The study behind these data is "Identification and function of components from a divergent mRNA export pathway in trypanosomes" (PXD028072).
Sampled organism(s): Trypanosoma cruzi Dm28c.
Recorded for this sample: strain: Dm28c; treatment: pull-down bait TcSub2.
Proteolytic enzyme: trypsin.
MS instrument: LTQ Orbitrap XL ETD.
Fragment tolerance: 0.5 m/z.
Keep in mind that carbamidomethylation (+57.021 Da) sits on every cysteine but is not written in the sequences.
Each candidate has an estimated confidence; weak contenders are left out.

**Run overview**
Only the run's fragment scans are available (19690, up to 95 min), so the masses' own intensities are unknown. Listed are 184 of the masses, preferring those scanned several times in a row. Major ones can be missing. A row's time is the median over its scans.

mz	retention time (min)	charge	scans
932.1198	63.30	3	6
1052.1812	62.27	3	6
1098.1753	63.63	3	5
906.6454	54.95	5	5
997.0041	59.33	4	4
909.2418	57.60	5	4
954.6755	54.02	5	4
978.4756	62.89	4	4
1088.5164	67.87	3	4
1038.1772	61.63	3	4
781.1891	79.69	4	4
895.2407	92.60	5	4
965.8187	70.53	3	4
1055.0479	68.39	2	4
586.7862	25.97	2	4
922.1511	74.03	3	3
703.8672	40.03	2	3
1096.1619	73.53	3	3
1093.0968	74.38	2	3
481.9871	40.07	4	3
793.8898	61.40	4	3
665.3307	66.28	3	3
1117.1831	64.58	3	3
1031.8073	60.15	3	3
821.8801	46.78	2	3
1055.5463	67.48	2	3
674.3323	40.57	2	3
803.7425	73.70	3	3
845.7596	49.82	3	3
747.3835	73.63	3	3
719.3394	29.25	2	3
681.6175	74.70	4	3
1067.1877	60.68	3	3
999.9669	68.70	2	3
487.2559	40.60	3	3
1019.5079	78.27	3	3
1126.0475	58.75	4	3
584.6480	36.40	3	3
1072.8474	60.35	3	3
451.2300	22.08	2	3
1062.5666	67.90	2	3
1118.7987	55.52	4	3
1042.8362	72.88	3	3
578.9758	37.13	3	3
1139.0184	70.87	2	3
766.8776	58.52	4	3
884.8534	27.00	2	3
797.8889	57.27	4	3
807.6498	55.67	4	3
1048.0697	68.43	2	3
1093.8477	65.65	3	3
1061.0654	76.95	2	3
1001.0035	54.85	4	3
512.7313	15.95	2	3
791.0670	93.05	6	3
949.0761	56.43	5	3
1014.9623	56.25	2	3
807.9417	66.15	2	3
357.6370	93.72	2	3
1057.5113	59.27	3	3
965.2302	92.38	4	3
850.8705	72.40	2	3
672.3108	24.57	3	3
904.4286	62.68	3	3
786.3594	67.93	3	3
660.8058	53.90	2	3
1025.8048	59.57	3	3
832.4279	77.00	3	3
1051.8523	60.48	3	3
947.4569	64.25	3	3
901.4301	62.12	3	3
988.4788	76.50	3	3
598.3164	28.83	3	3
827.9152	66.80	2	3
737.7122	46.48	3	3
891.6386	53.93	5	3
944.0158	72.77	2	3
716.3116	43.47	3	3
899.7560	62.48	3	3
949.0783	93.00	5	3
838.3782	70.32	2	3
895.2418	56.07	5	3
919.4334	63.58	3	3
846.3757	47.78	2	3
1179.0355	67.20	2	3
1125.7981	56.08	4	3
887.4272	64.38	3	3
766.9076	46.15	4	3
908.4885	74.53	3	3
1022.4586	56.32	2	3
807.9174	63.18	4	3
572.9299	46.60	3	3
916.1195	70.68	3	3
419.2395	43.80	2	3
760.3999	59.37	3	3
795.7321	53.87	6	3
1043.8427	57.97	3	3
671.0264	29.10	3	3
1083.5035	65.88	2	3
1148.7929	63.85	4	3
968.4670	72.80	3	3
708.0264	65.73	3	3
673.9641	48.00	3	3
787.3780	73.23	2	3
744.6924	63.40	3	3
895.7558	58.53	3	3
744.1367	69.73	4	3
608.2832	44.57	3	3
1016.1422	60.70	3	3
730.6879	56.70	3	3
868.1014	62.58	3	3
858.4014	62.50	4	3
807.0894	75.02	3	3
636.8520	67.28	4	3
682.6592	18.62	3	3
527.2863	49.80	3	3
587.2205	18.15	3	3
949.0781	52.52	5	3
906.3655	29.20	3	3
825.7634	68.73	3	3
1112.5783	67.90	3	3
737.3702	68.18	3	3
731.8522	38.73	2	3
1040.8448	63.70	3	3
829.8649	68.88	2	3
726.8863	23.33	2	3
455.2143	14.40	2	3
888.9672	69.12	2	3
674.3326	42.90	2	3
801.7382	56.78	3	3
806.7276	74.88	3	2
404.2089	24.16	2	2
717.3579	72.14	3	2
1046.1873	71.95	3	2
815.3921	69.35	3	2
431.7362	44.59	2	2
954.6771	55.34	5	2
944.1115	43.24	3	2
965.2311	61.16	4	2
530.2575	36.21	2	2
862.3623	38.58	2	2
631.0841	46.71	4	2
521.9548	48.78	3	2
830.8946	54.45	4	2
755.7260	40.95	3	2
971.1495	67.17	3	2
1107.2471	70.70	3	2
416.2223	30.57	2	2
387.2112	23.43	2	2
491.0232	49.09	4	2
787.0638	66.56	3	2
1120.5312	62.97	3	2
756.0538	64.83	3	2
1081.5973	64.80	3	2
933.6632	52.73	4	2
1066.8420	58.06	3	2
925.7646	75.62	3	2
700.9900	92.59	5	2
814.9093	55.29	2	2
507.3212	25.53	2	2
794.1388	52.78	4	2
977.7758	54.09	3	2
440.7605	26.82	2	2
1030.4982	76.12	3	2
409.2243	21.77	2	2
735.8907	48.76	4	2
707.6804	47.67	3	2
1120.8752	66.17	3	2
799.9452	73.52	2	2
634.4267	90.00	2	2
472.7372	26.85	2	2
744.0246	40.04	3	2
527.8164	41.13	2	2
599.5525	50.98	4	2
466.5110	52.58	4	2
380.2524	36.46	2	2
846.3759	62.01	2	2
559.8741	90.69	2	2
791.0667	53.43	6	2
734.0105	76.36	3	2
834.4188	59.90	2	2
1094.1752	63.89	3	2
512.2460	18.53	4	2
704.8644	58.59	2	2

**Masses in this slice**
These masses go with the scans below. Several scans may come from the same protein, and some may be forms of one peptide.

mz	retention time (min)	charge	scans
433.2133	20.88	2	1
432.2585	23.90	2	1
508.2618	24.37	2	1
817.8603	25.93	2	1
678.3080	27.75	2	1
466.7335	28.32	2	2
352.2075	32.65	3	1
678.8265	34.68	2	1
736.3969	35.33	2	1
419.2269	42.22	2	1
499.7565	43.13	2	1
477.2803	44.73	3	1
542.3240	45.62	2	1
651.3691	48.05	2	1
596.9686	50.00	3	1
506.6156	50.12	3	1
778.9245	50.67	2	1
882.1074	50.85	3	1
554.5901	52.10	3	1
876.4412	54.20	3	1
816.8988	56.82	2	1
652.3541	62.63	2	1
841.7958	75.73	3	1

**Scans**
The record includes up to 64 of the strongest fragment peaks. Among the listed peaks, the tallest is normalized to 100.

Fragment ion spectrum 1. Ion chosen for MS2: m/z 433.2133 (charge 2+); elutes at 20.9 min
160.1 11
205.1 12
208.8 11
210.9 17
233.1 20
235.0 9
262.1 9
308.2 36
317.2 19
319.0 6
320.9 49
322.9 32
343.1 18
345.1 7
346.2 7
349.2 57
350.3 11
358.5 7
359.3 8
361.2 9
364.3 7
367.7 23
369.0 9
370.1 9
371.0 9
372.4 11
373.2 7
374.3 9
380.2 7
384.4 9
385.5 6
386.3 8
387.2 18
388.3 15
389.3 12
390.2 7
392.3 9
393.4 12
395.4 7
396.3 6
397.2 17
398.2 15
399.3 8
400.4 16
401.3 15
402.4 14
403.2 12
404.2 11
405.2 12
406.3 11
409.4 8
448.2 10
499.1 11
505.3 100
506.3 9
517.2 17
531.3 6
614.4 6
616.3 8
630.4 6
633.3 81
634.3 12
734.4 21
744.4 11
Peak assignments: y2 = 262.1, y3 = 349.2, y4 = 448.2, y5 = 505.3, y6 = 633.3, y6^2 = 317.2, y7 = 734.4, y7^2 = 367.7, b2 = 233.1, b3 = 361.2, b5 = 517.2, y6-NH3 = 616.3, y6-H2O^2 = 308.2, b3-H2O = 343.1, b5-H2O = 499.1, a2 = 205.1, y3 M+1 = 350.3, y5 M+1 = 506.3, y6 M+1 = 634.3
Best hit: MTQGVSSR (0.99)
Source protein: Short-chain dehydrogenase (TCDM_14510, V5B6S6)

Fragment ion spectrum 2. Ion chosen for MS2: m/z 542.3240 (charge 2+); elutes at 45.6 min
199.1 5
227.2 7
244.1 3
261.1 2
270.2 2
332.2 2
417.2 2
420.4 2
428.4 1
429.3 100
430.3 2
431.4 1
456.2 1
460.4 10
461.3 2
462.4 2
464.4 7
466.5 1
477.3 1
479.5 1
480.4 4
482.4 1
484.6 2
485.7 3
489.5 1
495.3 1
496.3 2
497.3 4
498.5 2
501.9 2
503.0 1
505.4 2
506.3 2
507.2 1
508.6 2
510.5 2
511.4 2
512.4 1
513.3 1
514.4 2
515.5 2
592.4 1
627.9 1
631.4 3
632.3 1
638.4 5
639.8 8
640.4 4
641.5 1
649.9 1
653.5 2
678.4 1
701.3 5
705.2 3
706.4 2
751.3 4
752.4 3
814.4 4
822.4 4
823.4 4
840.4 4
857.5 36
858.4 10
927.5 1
Peak assignments: y2 = 261.1, y3 = 332.2, y6 = 631.4, y8 = 857.5, y8^2 = 429.3, b2 = 227.2, b7 = 752.4, b8 = 823.4, y2-NH3 = 244.1, y8-NH3 = 840.4, a2 = 199.1, y6 M+1 = 632.3, y8 M+1 = 858.4
Best hit: ILPESLVANK (0.98)
Source protein: Short-chain dehydrogenase (TCDM_14510, V5B6S6)

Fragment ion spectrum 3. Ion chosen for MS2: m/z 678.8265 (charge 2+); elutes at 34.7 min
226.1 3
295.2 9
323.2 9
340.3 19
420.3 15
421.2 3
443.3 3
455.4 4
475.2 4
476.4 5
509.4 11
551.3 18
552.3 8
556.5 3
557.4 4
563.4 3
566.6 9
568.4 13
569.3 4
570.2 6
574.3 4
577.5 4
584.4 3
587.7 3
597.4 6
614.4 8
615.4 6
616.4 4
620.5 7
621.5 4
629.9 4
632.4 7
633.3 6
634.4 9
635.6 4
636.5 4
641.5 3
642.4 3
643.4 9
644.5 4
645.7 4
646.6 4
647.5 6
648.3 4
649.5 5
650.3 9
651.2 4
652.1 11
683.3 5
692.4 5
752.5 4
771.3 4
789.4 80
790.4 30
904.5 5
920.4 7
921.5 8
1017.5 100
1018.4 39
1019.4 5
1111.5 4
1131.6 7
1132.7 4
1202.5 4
Peak assignments: y4 = 476.4, y6 = 692.4, y7 = 789.4, y8 = 920.4, y9 = 1017.5, y9^2 = 509.4, y10 = 1131.6, y10^2 = 566.6, y11 = 1202.5, y12^2 = 650.3, b3 = 226.1, b4 = 340.3, b6 = 568.4, b8 = 752.5, b11 = 1111.5, b4-NH3 = 323.2, b5-NH3 = 420.3, b6-NH3 = 551.3, b5-NH3 M+1 = 421.2, b6-NH3 M+1 = 552.3, b6 M+1 = 569.3, y7 M+1 = 790.4, y9 M+1 = 1018.4, y10 M+1 = 1132.7
Best hit: GPANPMPSEETVK (0.99)
Source protein: Peptidyl-prolyl cis-trans isomerase (TCDM_02310, V5DMY6)

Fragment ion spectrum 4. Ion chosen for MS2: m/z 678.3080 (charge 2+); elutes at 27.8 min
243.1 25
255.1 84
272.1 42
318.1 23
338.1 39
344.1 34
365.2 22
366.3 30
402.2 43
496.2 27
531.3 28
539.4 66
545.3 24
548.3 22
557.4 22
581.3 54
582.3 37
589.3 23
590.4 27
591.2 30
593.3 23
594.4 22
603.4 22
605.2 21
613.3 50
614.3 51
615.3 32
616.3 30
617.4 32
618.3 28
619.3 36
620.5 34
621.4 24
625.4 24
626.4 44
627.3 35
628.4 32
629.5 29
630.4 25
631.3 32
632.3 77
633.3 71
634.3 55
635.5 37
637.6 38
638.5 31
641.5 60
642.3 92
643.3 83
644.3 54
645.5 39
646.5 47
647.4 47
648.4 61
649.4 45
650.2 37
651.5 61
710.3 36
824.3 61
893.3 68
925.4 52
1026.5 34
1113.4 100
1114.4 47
Peak assignments: y2 = 338.1, y4 = 581.3, y5 = 710.3, y6 = 824.3, y7 = 925.4, y8 = 1026.5, y9 = 1113.4, y9^2 = 557.4, b2 = 243.1, y9-H2O^2 = 548.3, y9 M+1 = 1114.4
Best hit: LESTTNENEYR (0.99)
Source protein: Putative acetyltransferase (C3747_14g258, A0A2V2VH65)

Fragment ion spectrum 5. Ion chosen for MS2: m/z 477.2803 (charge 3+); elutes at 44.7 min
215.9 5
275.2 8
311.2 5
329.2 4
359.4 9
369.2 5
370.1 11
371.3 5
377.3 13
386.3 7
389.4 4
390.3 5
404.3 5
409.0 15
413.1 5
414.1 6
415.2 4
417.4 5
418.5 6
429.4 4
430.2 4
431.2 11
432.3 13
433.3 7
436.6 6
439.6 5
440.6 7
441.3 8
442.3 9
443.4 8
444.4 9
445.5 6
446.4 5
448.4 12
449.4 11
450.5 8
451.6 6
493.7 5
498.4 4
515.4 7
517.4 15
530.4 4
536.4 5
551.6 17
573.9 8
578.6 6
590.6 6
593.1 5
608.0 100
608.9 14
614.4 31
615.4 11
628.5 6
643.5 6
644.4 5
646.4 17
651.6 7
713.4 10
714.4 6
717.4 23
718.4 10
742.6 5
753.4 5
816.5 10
Peak assignments: y2 = 275.2, y3 = 404.3, y4 = 517.4, y5 = 646.4, y6 = 717.4, y6^2 = 359.4, y7 = 816.5, y7^2 = 409.0, y10^2 = 551.6, y11^2 = 608.0, b3 = 329.2, b5 = 515.4, b6 = 614.4, b7 = 713.4, y3-H2O = 386.3, b3-H2O = 311.2, b9-H2O^2 or y12^3 = 448.4, b6 M+1 = 615.4, b7 M+1 = 714.4, y6 M+1 = 718.4
Best hit: SKLDAVVAEIEKK (0.99)
Source protein: Short-chain dehydrogenase (TCDM_14510, V5B6S6)

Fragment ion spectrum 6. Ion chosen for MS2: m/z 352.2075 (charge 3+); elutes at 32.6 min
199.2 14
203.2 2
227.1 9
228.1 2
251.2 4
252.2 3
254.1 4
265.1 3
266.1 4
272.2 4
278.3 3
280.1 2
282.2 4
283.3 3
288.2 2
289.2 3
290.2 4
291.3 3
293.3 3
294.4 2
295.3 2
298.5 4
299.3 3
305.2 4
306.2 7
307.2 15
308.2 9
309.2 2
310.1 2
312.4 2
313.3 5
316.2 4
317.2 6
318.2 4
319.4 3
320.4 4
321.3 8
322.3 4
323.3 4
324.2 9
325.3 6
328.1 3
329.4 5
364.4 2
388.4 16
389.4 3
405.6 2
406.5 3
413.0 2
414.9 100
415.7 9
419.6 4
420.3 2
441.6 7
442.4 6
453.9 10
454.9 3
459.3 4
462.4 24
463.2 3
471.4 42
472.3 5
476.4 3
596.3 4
Peak assignments: y7^2 = 414.9, y8^2 = 471.4, b2 = 227.1, y8-H2O^2 = 462.4, a2 = 199.2
Best hit: ILTMHQAIK (0.98)
Source protein: Short-chain dehydrogenase (TCDM_14510, V5B6S6)

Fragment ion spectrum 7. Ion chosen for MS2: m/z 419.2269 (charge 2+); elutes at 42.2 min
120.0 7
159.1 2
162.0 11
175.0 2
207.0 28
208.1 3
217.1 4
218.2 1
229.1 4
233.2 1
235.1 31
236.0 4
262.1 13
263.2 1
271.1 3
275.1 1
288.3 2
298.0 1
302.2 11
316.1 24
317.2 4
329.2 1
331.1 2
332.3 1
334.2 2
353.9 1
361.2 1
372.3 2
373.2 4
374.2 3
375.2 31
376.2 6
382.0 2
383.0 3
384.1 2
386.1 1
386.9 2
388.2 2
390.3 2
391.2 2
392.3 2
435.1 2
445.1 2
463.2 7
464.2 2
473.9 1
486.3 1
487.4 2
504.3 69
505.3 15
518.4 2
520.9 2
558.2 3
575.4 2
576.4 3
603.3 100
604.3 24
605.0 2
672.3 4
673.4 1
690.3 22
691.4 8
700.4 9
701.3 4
Peak assignments: y1 = 175.0, y2 = 262.1, y3 = 375.2, y4 = 504.3, y5 = 603.3, y5^2 = 302.2, y6 = 690.3, b2 = 235.1, b3 = 334.2, b4 = 463.2, b5 = 576.4, y6-H2O = 672.3, b2-H2O = 217.1, b3-H2O = 316.1, b4-H2O = 445.1, b5-H2O = 558.2, a2 = 207.0, y3 M+1 = 376.2, b4 M+1 = 464.2, y4 M+1 = 505.3, y5 M+1 = 604.3, y6 M+1 = 691.4
Best hit: FSVELSR (0.99)
Source protein: KOW domain-containing protein (ECC02_007478, A0A7J6XYP6)

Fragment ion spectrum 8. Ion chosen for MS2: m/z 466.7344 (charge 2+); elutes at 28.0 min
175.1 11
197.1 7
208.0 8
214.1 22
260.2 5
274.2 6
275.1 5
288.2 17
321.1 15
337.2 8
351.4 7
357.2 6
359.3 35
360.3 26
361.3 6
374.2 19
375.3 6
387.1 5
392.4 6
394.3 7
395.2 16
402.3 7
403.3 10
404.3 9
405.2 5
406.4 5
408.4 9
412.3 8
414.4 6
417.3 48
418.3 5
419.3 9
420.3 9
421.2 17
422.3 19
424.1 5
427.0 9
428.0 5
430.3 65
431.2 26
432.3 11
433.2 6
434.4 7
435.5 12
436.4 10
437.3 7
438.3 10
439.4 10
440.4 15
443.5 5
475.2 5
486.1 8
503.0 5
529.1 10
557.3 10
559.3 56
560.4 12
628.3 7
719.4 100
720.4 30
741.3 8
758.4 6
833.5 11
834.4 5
Peak assignments: y1 = 175.1, y2 = 288.2, y3 = 359.3, y4 = 430.3, y5 = 559.3, y6 = 719.4, y7 = 833.5, y7^2 = 417.3, b2 = 214.1, b3 = 374.2, b7 = 758.4, b2-NH3 = 197.1, b3-NH3 = 357.2, b5-NH3 = 557.3, b6-NH3 = 628.3, b7-NH3 = 741.3, a4 = 475.2, b3 M+1 = 375.3, y4 M+1 = 431.2, y5 M+1 = 560.4, y6 M+1 = 720.4, y7 M+1 = 834.4
Best hit: VNCEAALR (0.99)
Source protein: Short-chain dehydrogenase (TCDM_14510, V5B6S6)

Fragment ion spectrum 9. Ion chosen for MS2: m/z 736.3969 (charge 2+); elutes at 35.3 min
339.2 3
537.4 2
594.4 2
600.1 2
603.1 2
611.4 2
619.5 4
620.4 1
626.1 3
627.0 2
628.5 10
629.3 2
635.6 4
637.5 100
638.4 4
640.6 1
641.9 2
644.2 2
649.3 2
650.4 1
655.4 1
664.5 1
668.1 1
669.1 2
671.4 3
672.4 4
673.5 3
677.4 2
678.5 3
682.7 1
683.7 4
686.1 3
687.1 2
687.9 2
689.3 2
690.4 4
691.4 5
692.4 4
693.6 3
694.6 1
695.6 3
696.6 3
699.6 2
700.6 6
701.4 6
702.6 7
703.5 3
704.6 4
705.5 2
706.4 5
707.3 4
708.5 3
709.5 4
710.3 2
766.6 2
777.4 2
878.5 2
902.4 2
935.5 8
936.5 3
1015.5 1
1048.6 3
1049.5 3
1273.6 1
Peak assignments: y5 = 619.5, y6 = 706.4, y7 = 777.4, y9 = 935.5, y10 = 1048.6, y12^2 = 637.5, b7 = 695.6, y12-H2O^2 = 628.5, b7-H2O = 677.4, y5 M+1 = 620.4, y10 M+1 = 1049.5
Best hit: VVPQIGTASTQSQR (0.99)
Source protein: Putative acetyltransferase (C3747_14g258, A0A2V2VH65)

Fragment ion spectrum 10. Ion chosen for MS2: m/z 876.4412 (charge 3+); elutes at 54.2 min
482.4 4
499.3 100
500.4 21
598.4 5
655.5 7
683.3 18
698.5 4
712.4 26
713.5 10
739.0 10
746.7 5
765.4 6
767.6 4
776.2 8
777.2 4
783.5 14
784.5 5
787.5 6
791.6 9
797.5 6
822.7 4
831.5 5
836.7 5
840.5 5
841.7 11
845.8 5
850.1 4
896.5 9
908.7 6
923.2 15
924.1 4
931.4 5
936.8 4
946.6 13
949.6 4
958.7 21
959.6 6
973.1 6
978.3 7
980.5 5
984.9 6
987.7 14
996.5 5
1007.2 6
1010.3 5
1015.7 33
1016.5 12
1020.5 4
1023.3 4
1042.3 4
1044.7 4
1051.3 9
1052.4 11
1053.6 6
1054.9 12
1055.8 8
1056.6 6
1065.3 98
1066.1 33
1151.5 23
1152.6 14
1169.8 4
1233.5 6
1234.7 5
Peak assignments: y4 = 499.3, y5 = 598.4, y7 = 712.4, y8 = 783.5, y9 = 946.6, y17^2 = 739.0, y23^2 = 973.1, b10 = 683.3, b12 = 797.5, b13 = 896.5, b16 = 1151.5, b24^2 = 841.7, b25^2 = 923.2, b26^2 = 958.7, b28^2 = 1015.7, b29^2 = 1065.3, y4 M+1 = 500.4, y7 M+1 = 713.5, y8 M+1 = 784.5, b16 M+1 = 1152.6
Best hit: AGAGGGAAGIGGVGVVGGGGGGGMYAGGVPINR (0.90)
Source protein: Peptidyl-prolyl cis-trans isomerase (TCDM_02310, V5DMY6)

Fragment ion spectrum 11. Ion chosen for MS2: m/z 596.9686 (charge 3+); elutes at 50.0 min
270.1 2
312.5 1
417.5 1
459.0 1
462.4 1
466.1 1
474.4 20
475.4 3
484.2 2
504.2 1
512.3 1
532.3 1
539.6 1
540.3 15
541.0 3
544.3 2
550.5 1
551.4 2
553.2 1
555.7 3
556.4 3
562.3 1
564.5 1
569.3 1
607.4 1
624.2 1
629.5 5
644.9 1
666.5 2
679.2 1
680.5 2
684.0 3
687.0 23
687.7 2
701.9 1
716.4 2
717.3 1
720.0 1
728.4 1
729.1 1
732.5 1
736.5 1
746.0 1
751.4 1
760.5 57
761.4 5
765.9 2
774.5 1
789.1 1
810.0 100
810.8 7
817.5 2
Peak assignments: y10^2 = 555.7, y11^2 = 629.5, y12^2 = 687.0, y13^2 = 760.5, y14^2 = 810.0, y14^3 = 540.3, b3 = 270.1
Best hit: AVVFDFSTADAQAYKR (0.99)
Source protein: Short-chain dehydrogenase (TCDM_14510, V5B6S6)

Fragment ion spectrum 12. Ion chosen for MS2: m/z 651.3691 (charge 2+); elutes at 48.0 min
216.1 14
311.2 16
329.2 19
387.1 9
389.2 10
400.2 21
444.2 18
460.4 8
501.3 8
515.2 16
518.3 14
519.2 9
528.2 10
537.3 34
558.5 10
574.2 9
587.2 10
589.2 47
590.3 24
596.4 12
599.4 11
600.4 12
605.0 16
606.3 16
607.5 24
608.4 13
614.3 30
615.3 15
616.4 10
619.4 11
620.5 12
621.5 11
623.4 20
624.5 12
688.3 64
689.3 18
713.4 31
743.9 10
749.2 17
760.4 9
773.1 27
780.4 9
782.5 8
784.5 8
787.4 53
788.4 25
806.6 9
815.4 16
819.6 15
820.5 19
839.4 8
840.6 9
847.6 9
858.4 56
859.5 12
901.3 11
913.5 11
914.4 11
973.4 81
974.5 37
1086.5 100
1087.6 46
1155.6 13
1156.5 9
Compared with scan 5, the neutral mass is about 128.10 Da lighter. Shared peaks include scan 5's b3, b5, b6 and b7. Shifted by that mass: that scan's y4 to 389.2 (y3 here), y5 to 518.3 (y4 here), y6 to 589.2 (y5 here), y7 to 688.3 (y6 here).
Peak assignments: y3 = 389.2, y4 = 518.3, y5 = 589.2, y6 = 688.3, y7 = 787.4, y8 = 858.4, y9 = 973.4, y10 = 1086.5, b2 = 216.1, b3 = 329.2, b4 = 444.2, b5 = 515.2, b6 = 614.3, b7 = 713.4, b8 = 784.5, b9 = 913.5, b11 = 1155.6, y4-NH3 = 501.3, b3-H2O = 311.2, b6-H2O = 596.4, y5 M+1 = 590.3, b6 M+1 = 615.3, y6 M+1 = 689.3, y7 M+1 = 788.4, y8 M+1 = 859.5, y9 M+1 = 974.5, y10 M+1 = 1087.6, b11 M+1 = 1156.5
Best hit: SKLDAVVAEIEK (0.99)
Source protein: Short-chain dehydrogenase (TCDM_14510, V5B6S6)

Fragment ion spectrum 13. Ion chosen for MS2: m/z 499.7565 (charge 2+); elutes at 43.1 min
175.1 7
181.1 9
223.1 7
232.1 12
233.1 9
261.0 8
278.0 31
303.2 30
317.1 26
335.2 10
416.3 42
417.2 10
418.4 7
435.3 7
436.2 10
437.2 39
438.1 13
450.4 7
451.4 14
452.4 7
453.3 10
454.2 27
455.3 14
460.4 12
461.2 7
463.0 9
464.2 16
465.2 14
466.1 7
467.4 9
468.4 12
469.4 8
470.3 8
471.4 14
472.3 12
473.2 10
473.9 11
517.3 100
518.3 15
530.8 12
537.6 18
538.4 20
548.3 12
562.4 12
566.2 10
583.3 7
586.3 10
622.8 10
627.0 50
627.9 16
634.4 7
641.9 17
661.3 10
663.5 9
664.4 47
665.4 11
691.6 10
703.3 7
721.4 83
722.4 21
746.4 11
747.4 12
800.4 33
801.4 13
Peak assignments: y1 = 175.1, y2 = 232.1, y3 = 303.2, y4 = 416.3, y5 = 517.3, y6 = 664.4, y7 = 721.4, b2 = 278.0, b3 = 335.2, b5 = 583.3, y7-H2O = 703.3, b2-NH3 = 261.0, b3-H2O = 317.1, b4-H2O = 464.2, b5-NH3 = 566.2, y4 M+1 = 417.2, y5 M+1 = 518.3, y6 M+1 = 665.4, y7 M+1 = 722.4
Best hit: YNGFTLAGR (0.99)
Source protein: Peptidyl-prolyl cis-trans isomerase (TCDM_02310, V5DMY6)

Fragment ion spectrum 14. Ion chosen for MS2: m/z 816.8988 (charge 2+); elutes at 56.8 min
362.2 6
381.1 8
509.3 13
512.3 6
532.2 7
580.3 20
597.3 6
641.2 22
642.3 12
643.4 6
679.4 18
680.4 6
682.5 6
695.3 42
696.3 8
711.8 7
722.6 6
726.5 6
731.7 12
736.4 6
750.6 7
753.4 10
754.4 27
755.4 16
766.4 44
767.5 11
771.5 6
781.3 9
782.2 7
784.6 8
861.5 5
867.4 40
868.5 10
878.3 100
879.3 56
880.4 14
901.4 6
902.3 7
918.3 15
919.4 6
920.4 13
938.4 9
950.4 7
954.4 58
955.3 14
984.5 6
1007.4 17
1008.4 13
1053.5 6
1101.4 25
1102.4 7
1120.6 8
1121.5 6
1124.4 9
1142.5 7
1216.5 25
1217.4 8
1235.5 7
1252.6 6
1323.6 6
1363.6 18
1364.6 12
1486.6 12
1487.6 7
Peak assignments: y3 = 381.1, y4 = 509.3, y5 = 580.3, y6 = 695.3, y7 = 766.4, y8 = 867.4, y9 = 954.4, y10 = 1101.4, y11 = 1216.5, y12 = 1363.6, y13^2 = 731.7, y14^2 = 781.3, b5 = 532.2, b6 = 679.4, b9 = 938.4, b10 = 1053.5, b11 = 1124.4, b12 = 1252.6, b13 = 1323.6, b14 = 1486.6, b9-H2O = 920.4, b12-NH3 = 1235.5, b6 M+1 = 680.4, y6 M+1 = 696.3, y7 M+1 = 767.5, y8 M+1 = 868.5, y9 M+1 = 955.3, y10 M+1 = 1102.4, y11 M+1 = 1217.4, y12 M+1 = 1364.6, b14 M+1 = 1487.6
Best hit: AVVFDFSTADAQAYK (0.99)
Source protein: Short-chain dehydrogenase (TCDM_14510, V5B6S6)

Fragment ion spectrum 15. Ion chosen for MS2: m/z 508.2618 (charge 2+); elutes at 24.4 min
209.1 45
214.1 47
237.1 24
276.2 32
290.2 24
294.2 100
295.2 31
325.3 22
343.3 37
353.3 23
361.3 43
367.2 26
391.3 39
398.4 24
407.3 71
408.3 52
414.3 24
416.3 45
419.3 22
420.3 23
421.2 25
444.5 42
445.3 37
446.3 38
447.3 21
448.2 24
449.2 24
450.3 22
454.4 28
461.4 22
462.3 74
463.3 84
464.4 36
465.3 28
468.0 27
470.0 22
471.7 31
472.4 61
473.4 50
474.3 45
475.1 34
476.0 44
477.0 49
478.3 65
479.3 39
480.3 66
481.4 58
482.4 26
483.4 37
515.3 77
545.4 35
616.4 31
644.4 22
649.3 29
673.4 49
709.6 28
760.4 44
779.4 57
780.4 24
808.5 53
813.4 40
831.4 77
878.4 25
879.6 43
Peak assignments: y4 = 515.3, y5 = 616.4, y6 = 673.4, y7 = 760.4, y8 = 831.4, y8^2 = 416.3, b4 = 343.3, b4-H2O = 325.3
Best hit: AIASGTPENR (0.99)
Source protein: ABC transporter (TCDM_01947, V5BXE1)

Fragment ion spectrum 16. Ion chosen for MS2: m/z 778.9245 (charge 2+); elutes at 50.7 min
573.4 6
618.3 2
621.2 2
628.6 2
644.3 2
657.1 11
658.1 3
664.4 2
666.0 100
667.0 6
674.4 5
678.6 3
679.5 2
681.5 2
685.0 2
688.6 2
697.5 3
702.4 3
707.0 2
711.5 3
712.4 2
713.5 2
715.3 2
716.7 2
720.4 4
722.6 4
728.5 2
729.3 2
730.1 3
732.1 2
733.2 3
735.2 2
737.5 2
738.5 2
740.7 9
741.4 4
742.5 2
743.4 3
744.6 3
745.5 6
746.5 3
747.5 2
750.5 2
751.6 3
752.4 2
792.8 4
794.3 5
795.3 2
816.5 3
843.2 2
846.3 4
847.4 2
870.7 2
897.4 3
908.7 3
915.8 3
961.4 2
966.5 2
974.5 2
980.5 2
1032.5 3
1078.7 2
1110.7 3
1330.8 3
Peak assignments: y5 = 573.4, y6 = 674.4, y7 = 745.5, y9 = 1032.5, y13 = 1330.8, y13^2 = 666.0, b7 = 711.5, y7-NH3 = 728.5, y13-H2O^2 = 657.1, b10-H2O = 966.5, y7 M+1 = 746.5
Best hit: ILPGGSWTATPVTTR (0.99)
Source protein: ABC transporter (TCDM_01947, V5BXE1)

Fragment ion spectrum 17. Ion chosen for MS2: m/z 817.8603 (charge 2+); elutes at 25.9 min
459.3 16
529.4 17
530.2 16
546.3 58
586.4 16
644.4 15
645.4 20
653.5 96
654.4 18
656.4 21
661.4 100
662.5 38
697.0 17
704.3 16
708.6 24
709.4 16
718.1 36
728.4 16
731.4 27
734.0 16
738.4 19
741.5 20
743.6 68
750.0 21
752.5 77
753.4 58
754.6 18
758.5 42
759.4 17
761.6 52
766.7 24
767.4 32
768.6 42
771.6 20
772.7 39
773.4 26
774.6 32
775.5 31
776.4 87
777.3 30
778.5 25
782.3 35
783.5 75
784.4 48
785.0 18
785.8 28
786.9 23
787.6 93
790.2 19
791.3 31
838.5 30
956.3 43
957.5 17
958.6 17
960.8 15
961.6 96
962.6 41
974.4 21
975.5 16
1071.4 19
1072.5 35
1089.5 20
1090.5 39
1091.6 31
Peak assignments: y4 = 546.3, y5 = 661.4, y6 = 776.4, y8 = 961.6, y9 = 1090.5, y11^2 = 653.5, y12^2 = 718.1, b7 = 731.4, b9 = 974.4, b10 = 1089.5, b6-H2O = 656.4, b10-H2O = 1071.4, y5 M+1 = 662.5, y6 M+1 = 777.3, y8 M+1 = 962.6, b9 M+1 = 975.5, y9 M+1 = 1091.6
Best hit: EAESQEGKDDREEI (0.99)
Source protein: Peptidyl-prolyl cis-trans isomerase (TCDM_02310, V5DMY6)

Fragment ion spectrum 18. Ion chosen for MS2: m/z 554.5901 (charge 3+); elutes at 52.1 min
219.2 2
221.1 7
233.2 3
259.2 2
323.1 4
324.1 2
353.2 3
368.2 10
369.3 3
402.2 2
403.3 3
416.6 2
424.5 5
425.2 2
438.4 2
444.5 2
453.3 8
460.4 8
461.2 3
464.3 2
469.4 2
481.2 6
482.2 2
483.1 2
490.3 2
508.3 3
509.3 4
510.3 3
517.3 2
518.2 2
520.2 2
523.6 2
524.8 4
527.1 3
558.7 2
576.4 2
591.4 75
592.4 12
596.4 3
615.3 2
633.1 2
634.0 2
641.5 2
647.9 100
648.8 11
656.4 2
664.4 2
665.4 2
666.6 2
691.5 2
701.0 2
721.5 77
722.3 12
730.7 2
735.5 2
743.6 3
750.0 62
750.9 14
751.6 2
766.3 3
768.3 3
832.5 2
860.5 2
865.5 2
Peak assignments: y3 = 402.2, y8^2 = 460.4, y10^2 = 591.4, y11^2 = 647.9, y12^2 = 721.5, y13^2 = 750.0, b2 = 221.1, b3 = 368.2, b4 = 481.2, b5 = 596.4, b3 M+1 = 369.3, b4 M+1 = 482.2
Best hit: YGFIDFASEDDRAR (0.99)
Source protein: Peptidyl-prolyl cis-trans isomerase (TCDM_02310, V5DMY6)

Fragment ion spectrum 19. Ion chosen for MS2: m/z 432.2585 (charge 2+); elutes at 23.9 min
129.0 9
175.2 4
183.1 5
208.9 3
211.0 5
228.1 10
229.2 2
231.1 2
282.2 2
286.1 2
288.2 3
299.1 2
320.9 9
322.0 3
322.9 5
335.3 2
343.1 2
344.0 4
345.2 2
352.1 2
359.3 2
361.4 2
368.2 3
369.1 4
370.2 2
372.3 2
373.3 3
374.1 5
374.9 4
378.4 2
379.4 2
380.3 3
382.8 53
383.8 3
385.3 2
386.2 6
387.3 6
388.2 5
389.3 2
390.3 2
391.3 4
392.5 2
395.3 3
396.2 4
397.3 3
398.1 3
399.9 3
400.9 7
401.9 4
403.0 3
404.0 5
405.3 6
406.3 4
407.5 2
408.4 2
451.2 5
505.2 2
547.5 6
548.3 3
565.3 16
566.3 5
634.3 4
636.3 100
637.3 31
Peak assignments: y1 = 175.2, y2 = 288.2, y3 = 451.2, y4 = 565.3, y5 = 636.3, y6^2 = 382.8, b2 = 228.1, b3 = 299.1, b3-NH3 = 282.2, b4-NH3 = 396.2, y4 M+1 = 566.3, y5 M+1 = 637.3
Best hit: VKANYIR (0.99)
Source protein: KOW domain-containing protein (ECC02_007478, A0A7J6XYP6)

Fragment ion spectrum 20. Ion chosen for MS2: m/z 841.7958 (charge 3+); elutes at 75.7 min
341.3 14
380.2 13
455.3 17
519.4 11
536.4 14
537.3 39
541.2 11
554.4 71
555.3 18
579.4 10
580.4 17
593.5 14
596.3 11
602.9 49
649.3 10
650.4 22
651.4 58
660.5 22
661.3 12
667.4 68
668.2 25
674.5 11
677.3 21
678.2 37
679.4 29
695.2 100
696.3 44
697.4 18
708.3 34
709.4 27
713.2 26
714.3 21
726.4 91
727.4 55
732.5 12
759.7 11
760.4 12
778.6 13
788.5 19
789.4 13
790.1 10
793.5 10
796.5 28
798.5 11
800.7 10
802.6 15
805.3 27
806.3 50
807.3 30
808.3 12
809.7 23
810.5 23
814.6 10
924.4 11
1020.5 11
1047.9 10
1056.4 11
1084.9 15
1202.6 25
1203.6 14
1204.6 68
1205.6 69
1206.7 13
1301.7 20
Peak assignments: y10 = 1020.5, y11^2 = 554.4, y12 = 1204.6, y12^2 = 602.9, b7 = 674.5, b14^2 = 660.5, b13-H2O = 1202.6, b14-H2O = 1301.7, b14-H2O^2 = 651.4, b13-H2O M+1 = 1203.6
Best hit: SGGIVFLSSISATVPSPLLSAYAGTK (0.60)
Source protein: Short-chain dehydrogenase (TCDM_14510, V5B6S6), if the peptide is right

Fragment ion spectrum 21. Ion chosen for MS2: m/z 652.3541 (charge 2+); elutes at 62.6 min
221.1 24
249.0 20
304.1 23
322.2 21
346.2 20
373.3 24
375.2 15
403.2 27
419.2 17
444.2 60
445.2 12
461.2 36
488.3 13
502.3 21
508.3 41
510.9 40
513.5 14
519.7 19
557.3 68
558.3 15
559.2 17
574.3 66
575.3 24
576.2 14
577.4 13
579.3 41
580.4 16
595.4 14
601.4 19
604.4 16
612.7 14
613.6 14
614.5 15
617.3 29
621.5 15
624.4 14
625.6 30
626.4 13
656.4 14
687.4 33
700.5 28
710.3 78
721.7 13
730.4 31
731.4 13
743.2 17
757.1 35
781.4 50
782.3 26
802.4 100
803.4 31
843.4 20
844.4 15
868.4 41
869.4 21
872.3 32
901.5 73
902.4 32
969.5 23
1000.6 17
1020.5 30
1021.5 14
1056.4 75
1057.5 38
Peak assignments: y3 = 346.2, y4 = 461.2, y5 = 574.3, y6 = 687.4, y7 = 802.4, y8 = 901.5, y9 = 1000.6, b3 = 304.1, b4 = 403.2, b5 = 502.3, b6 = 617.3, b7 = 730.4, b8 = 843.4, a4 = 375.2, y5 M+1 = 575.3, b7 M+1 = 731.4, y7 M+1 = 803.4, y8 M+1 = 902.4
Best hit: VGFVVDIIDGNR (0.99)
Source protein: a variant or close relative of KOW domain-containing protein (ECC02_007478, A0A7J6XYP6)

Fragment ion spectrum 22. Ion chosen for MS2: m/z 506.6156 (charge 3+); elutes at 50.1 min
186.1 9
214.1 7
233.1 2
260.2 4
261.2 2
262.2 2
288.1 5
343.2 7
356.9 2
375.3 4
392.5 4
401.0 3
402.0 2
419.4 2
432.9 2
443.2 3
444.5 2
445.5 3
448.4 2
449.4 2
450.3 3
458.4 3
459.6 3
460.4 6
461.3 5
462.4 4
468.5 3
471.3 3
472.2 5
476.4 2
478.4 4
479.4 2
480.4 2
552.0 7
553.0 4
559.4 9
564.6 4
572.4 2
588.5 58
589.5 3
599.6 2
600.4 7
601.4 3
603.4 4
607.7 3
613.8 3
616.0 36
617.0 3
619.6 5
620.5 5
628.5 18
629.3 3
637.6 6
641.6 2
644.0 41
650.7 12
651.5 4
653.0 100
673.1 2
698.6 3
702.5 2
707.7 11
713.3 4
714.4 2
Peak assignments: y3 = 375.3, y5 = 603.4, y10^2 = 588.5, y11^2 = 653.0, b2 = 214.1, b3 = 343.2, b11^2 = 628.5, y11-H2O^2 = 644.0, a2 = 186.1
Best hit: NVEPLKFSVELSR (0.98)
Source protein: KOW domain-containing protein (ECC02_007478, A0A7J6XYP6)

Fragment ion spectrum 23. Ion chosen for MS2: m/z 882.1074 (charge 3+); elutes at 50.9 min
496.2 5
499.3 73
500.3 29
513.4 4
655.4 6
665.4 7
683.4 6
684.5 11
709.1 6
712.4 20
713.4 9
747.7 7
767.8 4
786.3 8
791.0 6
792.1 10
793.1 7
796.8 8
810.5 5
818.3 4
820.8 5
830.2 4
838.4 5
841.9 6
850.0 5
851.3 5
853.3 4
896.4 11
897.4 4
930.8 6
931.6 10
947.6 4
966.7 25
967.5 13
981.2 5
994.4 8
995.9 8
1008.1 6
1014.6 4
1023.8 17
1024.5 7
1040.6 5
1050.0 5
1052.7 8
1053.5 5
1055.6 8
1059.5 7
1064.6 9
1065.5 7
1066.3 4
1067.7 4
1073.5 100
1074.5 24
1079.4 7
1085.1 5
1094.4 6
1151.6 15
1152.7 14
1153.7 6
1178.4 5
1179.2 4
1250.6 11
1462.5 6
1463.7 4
Peak assignments: y4 = 499.3, y6 = 655.4, y7 = 712.4, y18^2 = 796.8, y23^2 = 981.2, b10 = 683.4, b13 = 896.4, b15 = 1052.7, b16 = 1151.6, b26^2 = 966.7, b28^2 = 1023.8, b10-H2O = 665.4, y4 M+1 = 500.3, y7 M+1 = 713.4, b13 M+1 = 897.4, b15 M+1 = 1053.5, b16 M+1 = 1152.7
Best hit: AGAGGGAAGIGGVGVVGGGGGGGM(ox)YAGGVPINR picked at isotope +1 (0.90)
Source protein: Peptidyl-prolyl cis-trans isomerase (TCDM_02310, V5DMY6)

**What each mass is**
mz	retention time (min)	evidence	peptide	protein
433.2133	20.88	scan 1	MTQGVSSR	Short-chain dehydrogenase (V5B6S6)
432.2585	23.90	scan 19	VKANYIR	KOW domain-containing protein (A0A7J6XYP6)
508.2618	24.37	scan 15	AIASGTPENR	ABC transporter (V5BXE1)
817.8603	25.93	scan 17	EAESQEGKDDREEI	Peptidyl-prolyl cis-trans isomerase (V5DMY6)
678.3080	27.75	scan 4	LESTTNENEYR	Putative acetyltransferase (A0A2V2VH65)
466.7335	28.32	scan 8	VNCEAALR	Short-chain dehydrogenase (V5B6S6)
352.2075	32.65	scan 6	ILTMHQAIK	Short-chain dehydrogenase (V5B6S6)
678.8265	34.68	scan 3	GPANPMPSEETVK	Peptidyl-prolyl cis-trans isomerase (V5DMY6)
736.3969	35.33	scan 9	VVPQIGTASTQSQR	Putative acetyltransferase (A0A2V2VH65)
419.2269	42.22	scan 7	FSVELSR	KOW domain-containing protein (A0A7J6XYP6)
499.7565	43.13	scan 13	YNGFTLAGR	Peptidyl-prolyl cis-trans isomerase (V5DMY6)
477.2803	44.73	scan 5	SKLDAVVAEIEKK	Short-chain dehydrogenase (V5B6S6)
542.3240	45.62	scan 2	ILPESLVANK	Short-chain dehydrogenase (V5B6S6)
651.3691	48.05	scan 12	SKLDAVVAEIEK	Short-chain dehydrogenase (V5B6S6)
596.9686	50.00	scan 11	AVVFDFSTADAQAYKR	Short-chain dehydrogenase (V5B6S6)
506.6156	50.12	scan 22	NVEPLKFSVELSR	KOW domain-containing protein (A0A7J6XYP6)
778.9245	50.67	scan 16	ILPGGSWTATPVTTR	ABC transporter (V5BXE1)
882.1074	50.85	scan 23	AGAGGGAAGIGGVGVVGGGGGGGM(ox)YAGGVPINR picked at isotope +1	Peptidyl-prolyl cis-trans isomerase (V5DMY6)
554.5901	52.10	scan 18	YGFIDFASEDDRAR	Peptidyl-prolyl cis-trans isomerase (V5DMY6)
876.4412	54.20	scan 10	AGAGGGAAGIGGVGVVGGGGGGGMYAGGVPINR	Peptidyl-prolyl cis-trans isomerase (V5DMY6)
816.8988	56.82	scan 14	AVVFDFSTADAQAYK	Short-chain dehydrogenase (V5B6S6)
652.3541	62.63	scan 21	VGFVVDIIDGNR	a variant or close relative of KOW domain-containing protein (A0A7J6XYP6)
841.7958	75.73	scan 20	SGGIVFLSSISATVPSPLLSAYAGTK (uncertain)	Short-chain dehydrogenase (V5B6S6), if the peptide is right

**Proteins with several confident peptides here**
- Scans 1, 2, 5, 6, 8, 11, 12 and 14: 8 peptides of Short-chain dehydrogenase (TCDM_14510, V5B6S6). These scans cover residues 80-92, 98-113, 154-161, 233-240 and 283-301 of its 310 residues. Scan 20 may belong here too.
- Scans 3, 10, 13, 17, 18 and 23: 5 peptides of Peptidyl-prolyl cis-trans isomerase (TCDM_02310, V5DMY6). These scans cover residues 50-63, 67-75, 213-245, 252-264 and 409-422 of its 422 residues.
- Scans 4 and 9: 2 peptides of Putative acetyltransferase (C3747_14g258, A0A2V2VH65). These scans cover residues 85-95 and 178-191 of its 203 residues.
- Scans 7, 19, 21 and 22: 4 peptides of KOW domain-containing protein (ECC02_007478, A0A7J6XYP6) or of its close relatives.
- Scans 15 and 16: 2 peptides of ABC transporter (TCDM_01947, V5BXE1). These scans cover residues 105-114 and 646-660 of its 664 residues.